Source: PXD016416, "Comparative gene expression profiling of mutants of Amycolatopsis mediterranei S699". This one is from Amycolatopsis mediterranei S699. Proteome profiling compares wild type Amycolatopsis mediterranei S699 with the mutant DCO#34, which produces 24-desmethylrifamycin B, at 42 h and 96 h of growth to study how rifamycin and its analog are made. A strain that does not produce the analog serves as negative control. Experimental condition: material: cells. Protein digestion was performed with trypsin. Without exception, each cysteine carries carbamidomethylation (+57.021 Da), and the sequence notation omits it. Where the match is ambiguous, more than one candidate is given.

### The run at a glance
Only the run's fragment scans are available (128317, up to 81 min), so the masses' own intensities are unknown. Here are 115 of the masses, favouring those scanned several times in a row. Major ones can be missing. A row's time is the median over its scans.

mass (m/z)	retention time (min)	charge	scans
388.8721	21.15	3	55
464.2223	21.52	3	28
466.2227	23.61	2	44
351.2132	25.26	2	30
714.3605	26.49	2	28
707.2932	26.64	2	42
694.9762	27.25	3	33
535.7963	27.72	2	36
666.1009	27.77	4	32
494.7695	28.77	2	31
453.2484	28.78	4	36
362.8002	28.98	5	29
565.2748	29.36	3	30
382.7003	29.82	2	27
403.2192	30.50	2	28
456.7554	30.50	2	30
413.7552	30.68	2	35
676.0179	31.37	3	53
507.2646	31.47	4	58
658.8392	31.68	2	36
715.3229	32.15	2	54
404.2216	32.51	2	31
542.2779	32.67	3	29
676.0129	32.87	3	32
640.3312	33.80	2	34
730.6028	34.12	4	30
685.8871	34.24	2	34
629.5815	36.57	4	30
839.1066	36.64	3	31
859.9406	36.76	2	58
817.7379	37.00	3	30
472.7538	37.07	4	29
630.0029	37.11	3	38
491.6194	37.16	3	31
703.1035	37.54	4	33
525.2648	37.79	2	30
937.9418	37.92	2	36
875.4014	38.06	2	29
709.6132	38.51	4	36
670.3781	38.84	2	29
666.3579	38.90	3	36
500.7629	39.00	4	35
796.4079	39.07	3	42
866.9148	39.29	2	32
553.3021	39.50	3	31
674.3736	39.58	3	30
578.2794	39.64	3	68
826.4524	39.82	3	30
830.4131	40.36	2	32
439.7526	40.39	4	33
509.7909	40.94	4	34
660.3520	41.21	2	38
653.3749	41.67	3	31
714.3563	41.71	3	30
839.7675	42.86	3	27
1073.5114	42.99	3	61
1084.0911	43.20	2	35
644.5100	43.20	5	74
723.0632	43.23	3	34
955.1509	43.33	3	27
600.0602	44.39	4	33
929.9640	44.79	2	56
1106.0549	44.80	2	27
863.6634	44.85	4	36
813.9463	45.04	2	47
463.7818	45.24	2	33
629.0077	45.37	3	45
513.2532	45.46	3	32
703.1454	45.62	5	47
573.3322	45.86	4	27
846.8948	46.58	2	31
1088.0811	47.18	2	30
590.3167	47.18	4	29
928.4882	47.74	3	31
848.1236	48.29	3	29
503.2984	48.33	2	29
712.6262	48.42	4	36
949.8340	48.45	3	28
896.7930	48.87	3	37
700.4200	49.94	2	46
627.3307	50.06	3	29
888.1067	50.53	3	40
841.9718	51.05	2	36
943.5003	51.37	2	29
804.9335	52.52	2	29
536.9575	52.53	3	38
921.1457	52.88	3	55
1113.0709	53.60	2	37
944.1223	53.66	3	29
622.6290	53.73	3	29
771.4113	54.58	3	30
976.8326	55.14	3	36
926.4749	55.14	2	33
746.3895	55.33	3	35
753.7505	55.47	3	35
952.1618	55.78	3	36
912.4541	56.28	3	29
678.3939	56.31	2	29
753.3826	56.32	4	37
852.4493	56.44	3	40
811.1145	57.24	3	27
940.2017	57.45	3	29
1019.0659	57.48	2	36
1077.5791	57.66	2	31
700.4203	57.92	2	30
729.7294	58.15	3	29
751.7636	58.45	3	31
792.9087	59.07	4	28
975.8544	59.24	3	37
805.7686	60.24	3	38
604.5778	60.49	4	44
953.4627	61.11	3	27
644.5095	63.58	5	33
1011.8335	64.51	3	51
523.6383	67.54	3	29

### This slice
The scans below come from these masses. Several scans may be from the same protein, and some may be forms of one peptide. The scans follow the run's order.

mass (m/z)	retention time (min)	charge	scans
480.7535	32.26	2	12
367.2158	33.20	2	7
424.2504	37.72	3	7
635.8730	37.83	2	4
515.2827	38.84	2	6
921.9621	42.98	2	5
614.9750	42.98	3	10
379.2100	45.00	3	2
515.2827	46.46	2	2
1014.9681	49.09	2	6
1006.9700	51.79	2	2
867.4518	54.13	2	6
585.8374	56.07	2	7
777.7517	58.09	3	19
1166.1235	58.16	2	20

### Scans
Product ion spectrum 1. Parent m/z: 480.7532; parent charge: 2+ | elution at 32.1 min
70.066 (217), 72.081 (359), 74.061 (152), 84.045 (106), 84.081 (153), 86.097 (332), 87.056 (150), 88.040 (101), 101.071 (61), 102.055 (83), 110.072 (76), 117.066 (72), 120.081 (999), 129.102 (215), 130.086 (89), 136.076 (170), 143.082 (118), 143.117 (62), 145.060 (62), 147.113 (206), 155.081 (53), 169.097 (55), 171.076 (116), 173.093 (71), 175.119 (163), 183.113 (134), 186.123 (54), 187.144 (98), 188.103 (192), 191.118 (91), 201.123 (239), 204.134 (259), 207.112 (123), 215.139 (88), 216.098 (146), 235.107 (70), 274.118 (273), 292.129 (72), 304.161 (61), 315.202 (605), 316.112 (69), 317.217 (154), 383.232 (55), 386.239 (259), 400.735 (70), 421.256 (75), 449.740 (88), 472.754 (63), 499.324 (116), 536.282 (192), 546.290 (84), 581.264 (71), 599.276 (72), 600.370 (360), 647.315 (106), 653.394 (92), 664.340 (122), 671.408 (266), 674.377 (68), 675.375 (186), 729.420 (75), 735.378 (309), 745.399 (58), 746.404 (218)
Peak annotations:
147.113  y1
204.134  y2
317.217  y3
674.377  y6
216.098  b2
129.102  y1-H2O
130.086  y1-NH3
186.123  y2-H2O
87.056  a1
188.103  a2
74.061  imm T
84.045  imm E-H2O
84.081  imm K-NH3
86.097  imm L/I
88.040  imm D
102.055  imm E
What it could be:
1. NTADEILGK (99%)

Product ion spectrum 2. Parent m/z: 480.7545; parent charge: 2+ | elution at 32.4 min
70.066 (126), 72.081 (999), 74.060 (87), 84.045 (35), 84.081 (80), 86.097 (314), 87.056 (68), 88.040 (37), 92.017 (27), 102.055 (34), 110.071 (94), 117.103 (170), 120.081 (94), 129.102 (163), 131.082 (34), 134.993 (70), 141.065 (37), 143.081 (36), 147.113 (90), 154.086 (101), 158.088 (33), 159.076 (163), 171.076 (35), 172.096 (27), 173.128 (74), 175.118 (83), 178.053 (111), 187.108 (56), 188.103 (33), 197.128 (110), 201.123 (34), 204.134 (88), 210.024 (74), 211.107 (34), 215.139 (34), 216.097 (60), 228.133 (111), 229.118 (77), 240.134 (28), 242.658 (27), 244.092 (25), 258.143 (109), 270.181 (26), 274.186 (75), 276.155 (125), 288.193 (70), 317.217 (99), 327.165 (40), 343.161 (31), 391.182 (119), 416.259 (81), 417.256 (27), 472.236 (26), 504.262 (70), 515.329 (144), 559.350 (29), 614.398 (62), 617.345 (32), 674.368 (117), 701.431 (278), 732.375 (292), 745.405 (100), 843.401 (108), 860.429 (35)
Same precursor as scan 1 and at about the same time. Shared peaks include that scan's b2, y1, y2, y3 and y6.
Peak annotations:
147.113  y1
204.134  y2
317.217  y3
674.368  y6
745.405  y7
216.097  b2
129.102  y1-H2O
187.108  y2-NH3
87.056  a1
188.103  a2
472.236  p-NH3 2+
74.060  imm T
84.045  imm E-H2O
84.081  imm K-NH3
86.097  imm L/I
88.040  imm D
102.055  imm E
What it could be:
1. NTADEILGK (95%)
Probably co-isolated: VQDLLDEK [z=2] - b2 228.133, y2 276.155, b3 343.161, y3 391.182, y4 504.262, y5 617.345, y6 732.375, y7 860.429

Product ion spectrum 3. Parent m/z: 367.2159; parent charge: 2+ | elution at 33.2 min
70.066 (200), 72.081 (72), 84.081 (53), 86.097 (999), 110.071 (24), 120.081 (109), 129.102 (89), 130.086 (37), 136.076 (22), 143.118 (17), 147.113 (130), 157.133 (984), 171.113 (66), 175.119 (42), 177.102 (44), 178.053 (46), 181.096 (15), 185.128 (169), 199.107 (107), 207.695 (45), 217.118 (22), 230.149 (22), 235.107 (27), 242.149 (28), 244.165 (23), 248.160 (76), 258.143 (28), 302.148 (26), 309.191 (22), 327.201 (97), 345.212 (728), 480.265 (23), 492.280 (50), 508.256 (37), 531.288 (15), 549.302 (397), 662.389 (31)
Peak annotations:
147.113  y1
248.160  y2
345.212  y3
492.280  y4
549.302  y5
662.389  y6
185.128  b2
242.149  b3
129.102  y1-H2O
130.086  y1-NH3
230.149  y2-H2O
327.201  y3-H2O
531.288  y5-H2O
157.133  a2
143.118  int(LG-CO)
171.113  int(LG)
181.096  int(PT-H2O)
199.107  int(PT)
302.148  int(GFP)
70.066  imm P
84.081  imm K-NH3
86.097  imm L/I
120.081  imm F
What it could be:
1. ALGFPTK (99%)

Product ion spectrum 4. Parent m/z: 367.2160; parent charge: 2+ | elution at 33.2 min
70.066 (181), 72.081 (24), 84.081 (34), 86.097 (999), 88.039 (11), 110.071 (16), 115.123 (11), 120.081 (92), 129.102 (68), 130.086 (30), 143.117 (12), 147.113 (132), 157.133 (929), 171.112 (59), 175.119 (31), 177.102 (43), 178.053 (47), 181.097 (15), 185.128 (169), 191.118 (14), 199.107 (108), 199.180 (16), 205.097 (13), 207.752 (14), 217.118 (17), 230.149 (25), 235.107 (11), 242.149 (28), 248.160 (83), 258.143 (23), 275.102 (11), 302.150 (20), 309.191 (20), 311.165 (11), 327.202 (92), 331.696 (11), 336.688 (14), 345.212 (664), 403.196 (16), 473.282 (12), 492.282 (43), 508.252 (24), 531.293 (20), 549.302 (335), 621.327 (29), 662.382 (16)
The same precursor as scan 3 and at about the same time. Shared peaks include that scan's b2, b3, y1, y2, y3, y4, y5 and y6.
Peak annotations:
147.113  y1
248.160  y2
345.212  y3
492.282  y4
549.302  y5
662.382  y6
331.696  y6 2+
185.128  b2
242.149  b3
129.102  y1-H2O
130.086  y1-NH3
230.149  y2-H2O
327.202  y3-H2O
531.293  y5-H2O
157.133  a2
143.117  int(LG-CO)
171.112  int(LG)
177.102  int(GF-CO)
181.097  int(PT-H2O)
199.107  int(PT)
205.097  int(GF)
302.150  int(GFP)
403.196  int(GFPT)
70.066  imm P
84.081  imm K-NH3
86.097  imm L/I
120.081  imm F
What it could be:
1. ALGFPTK (99%)

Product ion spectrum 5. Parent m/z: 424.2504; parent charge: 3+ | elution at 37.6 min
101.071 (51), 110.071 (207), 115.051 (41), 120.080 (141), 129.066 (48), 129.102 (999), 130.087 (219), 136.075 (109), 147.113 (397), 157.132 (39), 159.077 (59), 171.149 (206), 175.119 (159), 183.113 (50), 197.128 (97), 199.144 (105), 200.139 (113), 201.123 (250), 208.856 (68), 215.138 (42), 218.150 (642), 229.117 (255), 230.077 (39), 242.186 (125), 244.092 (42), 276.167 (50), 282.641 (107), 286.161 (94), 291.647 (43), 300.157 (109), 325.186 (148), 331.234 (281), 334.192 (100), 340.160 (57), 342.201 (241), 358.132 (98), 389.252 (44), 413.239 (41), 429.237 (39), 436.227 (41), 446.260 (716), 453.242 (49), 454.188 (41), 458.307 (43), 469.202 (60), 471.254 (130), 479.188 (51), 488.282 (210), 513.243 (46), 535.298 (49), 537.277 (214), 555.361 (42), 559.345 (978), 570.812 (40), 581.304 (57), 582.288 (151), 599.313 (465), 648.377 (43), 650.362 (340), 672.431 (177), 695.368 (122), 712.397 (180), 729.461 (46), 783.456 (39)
Peak annotations:
147.113  y1
218.150  y2
331.234  y3
446.260  y4
559.345  y5
672.431  y6
242.186  b2
471.254  b5
599.313  b6
300.157  b6 2+
712.397  b7
129.102  y1-H2O
130.087  y1-NH3
200.139  y2-H2O
201.123  y2-NH3
429.237  y4-NH3
783.456  y7-NH3
570.812  y11-NH3 2+
453.242  b5-H2O
581.304  b6-H2O
582.288  b6-NH3
291.647  b6-NH3 2+
695.368  b7-NH3
115.051  int(GG)
229.117  int(LD)
230.077  int(GGD)
244.092  int(DQ)
342.201  int(LLD)
358.132  int(GGDQ)
413.239  int(LDIA)
101.071  imm Q
What it could be:
1. LKGGDQLLDIAK (99%)

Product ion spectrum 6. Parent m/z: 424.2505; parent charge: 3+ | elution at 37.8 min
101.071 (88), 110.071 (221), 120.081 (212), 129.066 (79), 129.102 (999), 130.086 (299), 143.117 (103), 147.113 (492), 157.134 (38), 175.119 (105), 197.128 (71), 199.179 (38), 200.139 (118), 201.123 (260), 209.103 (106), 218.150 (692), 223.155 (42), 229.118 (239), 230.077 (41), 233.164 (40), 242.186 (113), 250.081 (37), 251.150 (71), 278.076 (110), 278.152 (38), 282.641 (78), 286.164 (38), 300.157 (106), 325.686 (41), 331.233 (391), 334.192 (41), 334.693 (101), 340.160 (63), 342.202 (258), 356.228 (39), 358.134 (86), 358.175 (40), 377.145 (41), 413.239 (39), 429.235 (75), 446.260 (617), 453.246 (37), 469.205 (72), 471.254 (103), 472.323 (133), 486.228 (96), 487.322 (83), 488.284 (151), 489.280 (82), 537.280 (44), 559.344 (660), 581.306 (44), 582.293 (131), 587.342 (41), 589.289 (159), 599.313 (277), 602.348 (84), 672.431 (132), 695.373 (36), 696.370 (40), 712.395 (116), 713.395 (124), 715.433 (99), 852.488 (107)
The same precursor as scan 5 and at about the same time. Shared peaks include that scan's b6 2+, b7, y1, y2, y3, y4, y5 and y6.
Peak annotations:
147.113  y1
218.150  y2
331.233  y3
446.260  y4
559.344  y5
672.431  y6
242.186  b2
356.228  b4
471.254  b5
599.313  b6
300.157  b6 2+
712.395  b7
129.102  y1-H2O
130.086  y1-NH3
200.139  y2-H2O
201.123  y2-NH3
429.235  y4-NH3
453.246  b5-H2O
581.306  b6-H2O
582.293  b6-NH3
695.373  b7-NH3
229.118  int(LD)
230.077  int(GGD)
342.202  int(LLD)
358.134  int(GGDQ)
413.239  int(LDIA)
101.071  imm Q
What it could be:
1. LKGGDQLLDIAK (99%)

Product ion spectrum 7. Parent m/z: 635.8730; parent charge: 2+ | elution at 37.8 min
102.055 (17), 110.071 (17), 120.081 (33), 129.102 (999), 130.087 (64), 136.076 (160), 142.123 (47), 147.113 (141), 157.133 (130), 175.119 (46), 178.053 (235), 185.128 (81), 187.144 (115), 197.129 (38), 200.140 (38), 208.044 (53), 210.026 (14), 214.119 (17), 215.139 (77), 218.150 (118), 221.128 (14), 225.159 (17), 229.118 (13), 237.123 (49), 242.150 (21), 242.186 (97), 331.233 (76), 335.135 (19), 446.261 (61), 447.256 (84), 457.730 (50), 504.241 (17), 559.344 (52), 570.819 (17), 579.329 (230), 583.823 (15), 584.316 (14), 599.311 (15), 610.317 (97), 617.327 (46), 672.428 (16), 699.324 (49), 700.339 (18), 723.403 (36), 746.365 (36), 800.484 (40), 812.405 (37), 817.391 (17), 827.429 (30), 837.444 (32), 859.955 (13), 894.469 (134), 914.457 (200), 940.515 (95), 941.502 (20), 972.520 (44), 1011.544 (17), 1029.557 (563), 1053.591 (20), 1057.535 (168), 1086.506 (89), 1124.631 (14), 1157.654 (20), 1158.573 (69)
Same neutral mass as scan 6, at another charge and at about the same time. The peaks in common include that scan's b2, b6, y1, y2, y3, y4, y5 and y6.
Peak annotations:
147.113  y1
218.150  y2
331.233  y3
446.261  y4
559.344  y5
672.428  y6
800.484  y7
1029.557  y10
1157.654  y11
579.329  y11 2+
242.186  b2
599.311  b6
940.515  b9
1053.591  b10
1124.631  b11
129.102  y1-H2O
130.087  y1-NH3
200.140  y2-H2O
1011.544  y10-H2O
570.819  y11-NH3 2+
225.159  b2-NH3
What it could be:
1. LKGGDQLLDIAK (99%)
Probably co-isolated: ALGDPAELAEER [z=2] - y1 175.119, b2 185.128, b3 242.150, y4 504.241, y5 617.327, y6 746.365, y8 914.457, y10 1086.506

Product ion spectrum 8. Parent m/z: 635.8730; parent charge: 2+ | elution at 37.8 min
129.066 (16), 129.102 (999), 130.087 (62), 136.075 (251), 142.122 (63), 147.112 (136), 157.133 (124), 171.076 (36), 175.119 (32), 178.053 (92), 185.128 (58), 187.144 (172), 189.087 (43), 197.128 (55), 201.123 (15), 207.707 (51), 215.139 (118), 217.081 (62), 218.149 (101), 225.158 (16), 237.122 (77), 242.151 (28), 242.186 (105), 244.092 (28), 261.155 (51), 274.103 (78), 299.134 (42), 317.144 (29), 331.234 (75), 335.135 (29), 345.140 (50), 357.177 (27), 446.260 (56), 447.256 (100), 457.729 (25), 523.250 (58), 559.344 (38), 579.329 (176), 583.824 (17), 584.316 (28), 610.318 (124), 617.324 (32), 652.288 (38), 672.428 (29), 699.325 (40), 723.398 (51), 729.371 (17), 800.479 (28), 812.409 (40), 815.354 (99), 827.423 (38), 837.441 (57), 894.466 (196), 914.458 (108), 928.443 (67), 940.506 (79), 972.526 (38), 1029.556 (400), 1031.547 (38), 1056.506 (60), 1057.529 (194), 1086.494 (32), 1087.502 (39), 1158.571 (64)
Same precursor as scan 7 and at about the same time. Shared peaks include that scan's y2, y3, y4, y5, y6, y7, y10 and y11 2+.
Peak annotations:
147.112  y1
218.149  y2
331.234  y3
446.260  y4
559.344  y5
672.428  y6
800.479  y7
972.526  y9
1029.556  y10
579.329  y11 2+
242.186  b2
940.506  b9
129.102  y1-H2O
130.087  y1-NH3
201.123  y2-NH3
225.158  b2-NH3
357.177  int(DQL)
What it could be:
1. LKGGDQLLDIAK (99%)
Probably co-isolated: ITYGNLYSNVK [z=2] - b2 215.139, y4 447.256, y5 610.318, y6 723.398, y7 837.441, y8 894.466, y9 1057.529, y10 1158.571

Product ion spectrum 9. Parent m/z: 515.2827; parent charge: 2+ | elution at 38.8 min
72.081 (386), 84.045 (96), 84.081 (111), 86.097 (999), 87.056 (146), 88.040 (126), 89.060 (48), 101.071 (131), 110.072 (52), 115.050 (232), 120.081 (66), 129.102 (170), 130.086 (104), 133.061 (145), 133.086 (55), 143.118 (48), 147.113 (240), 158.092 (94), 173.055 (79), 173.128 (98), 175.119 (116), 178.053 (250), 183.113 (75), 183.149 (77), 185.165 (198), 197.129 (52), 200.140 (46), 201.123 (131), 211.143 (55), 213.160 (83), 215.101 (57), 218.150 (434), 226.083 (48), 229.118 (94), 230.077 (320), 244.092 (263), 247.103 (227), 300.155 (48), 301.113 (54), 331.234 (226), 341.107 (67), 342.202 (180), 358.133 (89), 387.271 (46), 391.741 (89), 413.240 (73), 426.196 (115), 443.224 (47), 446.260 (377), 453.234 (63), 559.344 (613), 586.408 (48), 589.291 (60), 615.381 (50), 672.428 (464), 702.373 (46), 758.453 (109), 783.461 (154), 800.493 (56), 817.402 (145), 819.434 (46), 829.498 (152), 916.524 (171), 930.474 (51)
Compared with scan 5, the neutral mass is about 241.18 Da lighter. Shared peaks include that scan's y1, y2, y3, y4, y5 and y6. Moved by the same mass: that scan's b5 to 230.077 (b3 here), b6 to 358.133 (b4 here).
Peak annotations:
147.113  y1
218.150  y2
331.234  y3
446.260  y4
559.344  y5
672.428  y6
800.493  y7
115.050  b2
230.077  b3
358.133  b4
129.102  y1-H2O
130.086  y1-NH3
200.140  y2-H2O
201.123  y2-NH3
783.461  y7-NH3
391.741  y7-H2O 2+
341.107  b4-NH3
87.056  a2
173.055  int(GD)
229.118  int(LD)
244.092  int(DQ)
300.155  int(DIA)
301.113  int(GDQ)
342.202  int(LLD)
413.240  int(LDIA)
84.045  imm Q-NH3
84.081  imm K-NH3
86.097  imm L/I
88.040  imm D
101.071  imm Q
What it could be:
1. GGDQLLDIAK (99%)

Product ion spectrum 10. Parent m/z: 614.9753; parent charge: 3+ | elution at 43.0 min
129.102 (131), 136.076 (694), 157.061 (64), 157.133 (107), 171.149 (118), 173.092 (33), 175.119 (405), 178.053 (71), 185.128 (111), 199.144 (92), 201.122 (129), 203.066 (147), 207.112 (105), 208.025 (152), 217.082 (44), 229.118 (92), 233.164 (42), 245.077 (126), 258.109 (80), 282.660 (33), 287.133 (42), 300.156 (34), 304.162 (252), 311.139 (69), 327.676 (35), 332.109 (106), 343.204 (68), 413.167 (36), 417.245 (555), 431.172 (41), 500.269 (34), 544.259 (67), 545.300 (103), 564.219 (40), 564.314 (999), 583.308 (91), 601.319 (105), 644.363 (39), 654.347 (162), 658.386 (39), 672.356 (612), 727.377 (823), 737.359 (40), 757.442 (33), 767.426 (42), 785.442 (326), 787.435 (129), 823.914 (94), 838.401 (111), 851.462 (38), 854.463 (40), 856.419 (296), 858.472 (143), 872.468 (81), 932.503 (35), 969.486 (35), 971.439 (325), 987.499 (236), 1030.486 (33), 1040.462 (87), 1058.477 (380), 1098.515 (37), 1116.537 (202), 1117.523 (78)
Peak annotations:
175.119  y1
304.162  y2
417.245  y3
564.314  y4
282.660  y4 2+
727.377  y5
856.419  y6
971.439  y7
1058.477  y8
500.269  b4
601.319  b5
672.356  b6
785.442  b7
872.468  b8
987.499  b9
1116.537  b10
287.133  y2-NH3
838.401  y6-H2O
1040.462  y8-H2O
583.308  b5-H2O
654.347  b6-H2O
327.676  b6-H2O 2+
767.426  b7-H2O
854.463  b8-H2O
969.486  b9-H2O
644.363  a6
757.442  a7
157.133  int(AL-CO)
173.092  int(TA)
185.128  int(AL)
201.122  int(LS)
203.066  int(SD)
217.082  int(DE-CO)
245.077  int(DE)
311.139  int(YF)
332.109  int(SDE)
136.076  imm Y
What it could be:
1. KLEETALSDEYFIER (99%)

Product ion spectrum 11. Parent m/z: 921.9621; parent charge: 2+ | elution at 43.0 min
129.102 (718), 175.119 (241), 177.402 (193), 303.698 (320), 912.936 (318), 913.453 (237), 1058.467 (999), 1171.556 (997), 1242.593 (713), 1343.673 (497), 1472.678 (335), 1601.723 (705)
Peak annotations:
175.119  y1
1058.467  y8
1171.556  y9
1242.593  y10
1472.678  y12
1601.723  y13
912.936  p-H2O 2+
913.453  p-NH3 2+
What it could be:
1. KLEETALSDEYFIER (99%)

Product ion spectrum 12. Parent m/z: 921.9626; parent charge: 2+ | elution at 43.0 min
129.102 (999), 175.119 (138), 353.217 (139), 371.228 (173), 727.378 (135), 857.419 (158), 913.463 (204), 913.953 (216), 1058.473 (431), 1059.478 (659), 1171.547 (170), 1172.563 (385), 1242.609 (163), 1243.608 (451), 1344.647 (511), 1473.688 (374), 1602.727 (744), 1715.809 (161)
The same precursor as scan 11 and at about the same time. Shared peaks include that scan's y1, y8, y9 and y10.
Peak annotations:
175.119  y1
727.378  y5
1058.473  y8
1171.547  y9
1242.609  y10
371.228  b3
353.217  b3-H2O
913.463  p-NH3 2+
What it could be:
1. KLEETALSDEYFIER (90%)

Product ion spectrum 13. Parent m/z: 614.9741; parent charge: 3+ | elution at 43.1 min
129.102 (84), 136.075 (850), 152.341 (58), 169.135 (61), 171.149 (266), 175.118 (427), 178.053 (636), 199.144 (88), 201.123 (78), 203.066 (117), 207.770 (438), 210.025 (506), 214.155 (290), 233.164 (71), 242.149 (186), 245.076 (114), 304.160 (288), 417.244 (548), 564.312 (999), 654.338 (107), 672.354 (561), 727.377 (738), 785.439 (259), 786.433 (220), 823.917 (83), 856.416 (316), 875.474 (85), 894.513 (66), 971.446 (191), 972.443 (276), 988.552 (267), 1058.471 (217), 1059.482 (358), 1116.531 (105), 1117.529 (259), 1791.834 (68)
Same precursor as scan 10 and at about the same time. Shared peaks include that scan's y1, y2, y3, y4, y5, y6, y7 and y8.
Peak annotations:
175.118  y1
304.160  y2
417.244  y3
564.312  y4
727.377  y5
856.416  y6
971.446  y7
1058.471  y8
672.354  b6
785.439  b7
1116.531  b10
654.338  b6-H2O
201.123  int(LS)
203.066  int(SD)
245.076  int(DE)
136.075  imm Y
What it could be:
1. KLEETALSDEYFIER (99%)

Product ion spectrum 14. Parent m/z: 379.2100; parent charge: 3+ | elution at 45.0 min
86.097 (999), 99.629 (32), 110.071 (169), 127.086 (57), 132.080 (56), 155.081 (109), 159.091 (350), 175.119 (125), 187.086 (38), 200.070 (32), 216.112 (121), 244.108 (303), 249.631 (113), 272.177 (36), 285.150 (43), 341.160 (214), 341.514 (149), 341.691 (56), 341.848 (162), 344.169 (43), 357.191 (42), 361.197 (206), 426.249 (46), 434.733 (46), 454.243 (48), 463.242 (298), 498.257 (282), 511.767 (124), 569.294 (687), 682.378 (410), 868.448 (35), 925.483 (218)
Peak annotations:
175.119  y1
361.197  y2
498.257  y3
249.631  y3 2+
569.294  y4
285.150  y4 2+
682.378  y5
341.691  y5 2+
868.448  y6
434.733  y6 2+
925.483  y7
463.242  y7 2+
511.767  y8 2+
341.514  y8 3+
454.243  b4
344.169  y2-NH3
426.249  a4
127.086  int(PG-CO)
155.081  int(PG)
216.112  int(GW-CO)
244.108  int(GW)
341.160  int(PGW)
357.191  int(GWI)
86.097  imm L/I
110.071  imm H
159.091  imm W
341.848  y8 3+ isotope
What it could be:
1. LPGWIAHWR (99%)

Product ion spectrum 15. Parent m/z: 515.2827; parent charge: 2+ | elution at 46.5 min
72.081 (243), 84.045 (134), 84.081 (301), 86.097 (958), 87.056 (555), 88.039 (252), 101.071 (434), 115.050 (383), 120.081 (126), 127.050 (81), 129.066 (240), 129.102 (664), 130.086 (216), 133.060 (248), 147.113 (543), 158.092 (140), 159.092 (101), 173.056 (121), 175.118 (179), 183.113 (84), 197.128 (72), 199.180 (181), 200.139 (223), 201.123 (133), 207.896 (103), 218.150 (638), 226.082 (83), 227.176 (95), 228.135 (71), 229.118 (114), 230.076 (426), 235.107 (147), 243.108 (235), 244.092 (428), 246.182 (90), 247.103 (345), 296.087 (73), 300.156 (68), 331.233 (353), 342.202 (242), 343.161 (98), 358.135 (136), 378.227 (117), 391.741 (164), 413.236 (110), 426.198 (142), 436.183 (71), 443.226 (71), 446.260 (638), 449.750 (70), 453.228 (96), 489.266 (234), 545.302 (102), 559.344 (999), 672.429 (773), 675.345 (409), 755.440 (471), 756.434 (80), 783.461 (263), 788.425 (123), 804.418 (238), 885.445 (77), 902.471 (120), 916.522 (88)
The same precursor as scan 9, but 8 min later. Shared peaks include that scan's b3, b4, y1, y2, y3, y4, y5 and y6.
Peak annotations:
147.113  y1
218.150  y2
331.233  y3
446.260  y4
559.344  y5
672.429  y6
115.050  b2
230.076  b3
358.135  b4
129.102  y1-H2O
130.086  y1-NH3
200.139  y2-H2O
201.123  y2-NH3
783.461  y7-NH3
391.741  y7-H2O 2+
449.750  y8-NH3 2+
87.056  a2
173.056  int(GD)
199.180  int(LL-CO)
227.176  int(LL)
229.118  int(LD)
244.092  int(DQ)
300.156  int(DIA)
342.202  int(LLD)
413.236  int(LDIA)
84.045  imm Q-NH3
84.081  imm K-NH3
86.097  imm L/I
88.039  imm D
101.071  imm Q
What it could be:
1. GGDQLLDIAK (99%)

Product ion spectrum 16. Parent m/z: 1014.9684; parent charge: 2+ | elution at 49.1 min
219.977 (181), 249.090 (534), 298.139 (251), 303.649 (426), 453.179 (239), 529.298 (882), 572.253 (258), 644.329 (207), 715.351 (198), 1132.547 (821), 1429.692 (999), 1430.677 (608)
Peak annotations:
529.298  y5
644.329  y6
1132.547  y10
1429.692  y13
715.351  y13 2+
249.090  b2
453.179  b4
298.139  int(PAE)
What it could be:
1. M(ox)TFGFPAEPYEVDPDVAK (90%)

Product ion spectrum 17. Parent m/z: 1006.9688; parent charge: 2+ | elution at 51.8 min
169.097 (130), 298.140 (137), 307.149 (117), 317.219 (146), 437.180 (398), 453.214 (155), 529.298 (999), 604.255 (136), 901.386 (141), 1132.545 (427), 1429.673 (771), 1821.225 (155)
Relative to scan 16, the neutral mass is about 16.00 Da lighter. Recurring here: scan 16's y5, y10 and y13. Moved by the same mass: that scan's b4 to 437.180.
Peak annotations:
317.219  y3
529.298  y5
1132.545  y10
1429.673  y13
437.180  b4
169.097  int(PA)
298.140  int(PAE)
453.214  int(TFGF)
604.255  int(PYEVD)
What it could be:
1. MTFGFPAEPYEVDPDVAK (90%)

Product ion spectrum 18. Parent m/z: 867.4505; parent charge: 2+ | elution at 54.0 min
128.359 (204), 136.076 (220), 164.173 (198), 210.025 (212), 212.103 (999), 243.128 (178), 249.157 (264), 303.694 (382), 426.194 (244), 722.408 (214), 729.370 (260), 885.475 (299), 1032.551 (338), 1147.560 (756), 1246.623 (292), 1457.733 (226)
Peak annotations:
722.408  y6
885.475  y7
1032.551  y8
1147.560  y9
1246.623  y10
1457.733  y12
729.370  y12 2+
249.157  a2
212.103  int(PN)
426.194  int(PNVD)
136.076  imm Y
What it could be:
1. LYPNVDFYTGLIYR (90%)

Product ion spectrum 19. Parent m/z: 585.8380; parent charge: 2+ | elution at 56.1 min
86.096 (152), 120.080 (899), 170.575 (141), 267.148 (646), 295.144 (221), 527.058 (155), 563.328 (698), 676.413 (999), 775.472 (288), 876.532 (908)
Peak annotations:
563.328  y5
676.413  y6
775.472  y7
876.532  y8
295.144  b2
267.148  a2
86.096  imm L/I
120.080  imm F
What it could be:
1. FFTVLFALGR (90%)

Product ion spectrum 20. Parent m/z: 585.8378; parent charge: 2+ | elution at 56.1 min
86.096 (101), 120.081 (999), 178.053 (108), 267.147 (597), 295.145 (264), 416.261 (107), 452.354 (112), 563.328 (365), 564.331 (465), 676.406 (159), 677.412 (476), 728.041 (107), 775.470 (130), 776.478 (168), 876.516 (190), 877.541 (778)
The same precursor as scan 19 and at about the same time. The peaks in common include scan 19's b2, y5, y6, y7 and y8.
Peak annotations:
416.261  y4
563.328  y5
676.406  y6
775.470  y7
876.516  y8
295.145  b2
267.147  a2
86.096  imm L/I
120.081  imm F
What it could be:
1. FFTVLFALGR (99%)

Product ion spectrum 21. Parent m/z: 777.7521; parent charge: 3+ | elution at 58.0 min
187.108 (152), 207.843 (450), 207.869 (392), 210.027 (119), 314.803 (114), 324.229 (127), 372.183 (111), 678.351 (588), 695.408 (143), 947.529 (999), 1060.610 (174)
Peak annotations:
678.351  y5
947.529  y8
1060.610  y9
187.108  b2
372.183  b4
695.408  b7
324.229  int(PLL)
What it could be:
1. SVGQPLLYPDNSLGLVENFLR (90%)

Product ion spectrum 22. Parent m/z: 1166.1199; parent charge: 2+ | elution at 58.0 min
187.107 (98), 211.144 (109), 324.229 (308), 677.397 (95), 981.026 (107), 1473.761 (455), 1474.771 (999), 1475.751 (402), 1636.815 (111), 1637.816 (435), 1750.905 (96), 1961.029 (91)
Peak annotations:
1473.761  y13
1636.815  y14
187.107  b2
677.397  b7-H2O
324.229  int(PLL)
What it could be:
1. SVGQPLLYPDNSLGLVENFLR (60%)
2. anything else (40%)

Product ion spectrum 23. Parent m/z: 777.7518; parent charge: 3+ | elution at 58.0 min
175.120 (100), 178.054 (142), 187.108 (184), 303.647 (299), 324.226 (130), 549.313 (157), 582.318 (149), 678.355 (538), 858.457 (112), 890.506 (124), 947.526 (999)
The same precursor as scan 21 and at about the same time. The peaks in common include scan 21's b2, y5 and y8.
Peak annotations:
175.120  y1
549.313  y4
678.355  y5
890.506  y7
947.526  y8
187.108  b2
582.318  b6
858.457  b8
324.226  int(PLL)
What it could be:
1. SVGQPLLYPDNSLGLVENFLR (90%)

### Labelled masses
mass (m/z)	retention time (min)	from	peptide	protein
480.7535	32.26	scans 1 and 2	NTADEILGK	Citrate synthase (A0A9R0P6E0)
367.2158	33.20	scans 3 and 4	ALGFPTK	Citrate synthase (A0A9R0P6E0)
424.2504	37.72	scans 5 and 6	LKGGDQLLDIAK	Citrate synthase (A0A9R0P6E0)
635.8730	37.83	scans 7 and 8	LKGGDQLLDIAK	Citrate synthase (A0A9R0P6E0)
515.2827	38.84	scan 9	GGDQLLDIAK	Citrate synthase (A0A9R0P6E0)
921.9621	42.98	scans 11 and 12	KLEETALSDEYFIER	Citrate synthase (A0A9R0P6E0)
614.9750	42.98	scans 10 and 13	KLEETALSDEYFIER	Citrate synthase (A0A9R0P6E0)
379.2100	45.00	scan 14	LPGWIAHWR	Citrate synthase (A0A9R0P6E0)
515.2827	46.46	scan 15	GGDQLLDIAK	Citrate synthase (A0A9R0P6E0)
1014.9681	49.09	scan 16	M(ox)TFGFPAEPYEVDPDVAK	Citrate synthase (A0A9R0P6E0)
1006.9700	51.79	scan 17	MTFGFPAEPYEVDPDVAK	Citrate synthase (A0A9R0P6E0)
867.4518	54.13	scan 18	LYPNVDFYTGLIYR	Citrate synthase (A0A9R0P6E0)
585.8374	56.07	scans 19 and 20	FFTVLFALGR	Citrate synthase (A0A9R0P6E0)
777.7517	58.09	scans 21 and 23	SVGQPLLYPDNSLGLVENFLR	Citrate synthase (A0A9R0P6E0)
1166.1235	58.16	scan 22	SVGQPLLYPDNSLGLVENFLR (uncertain)	Citrate synthase (A0A9R0P6E0), if the peptide is right

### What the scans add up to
- Scans 1, 2, 3, 4, 5, 6, 7, 8, 9, 10, 11, 12, 13, 14, 15, 16, 17, 18, 19, 20, 21 and 23: 10 peptides of Citrate synthase (RAM_43260, A0A9R0P6E0). These scans cover residues 189-227, 331-366 and 368-407 of its 438 residues. Scan 22 may belong here too.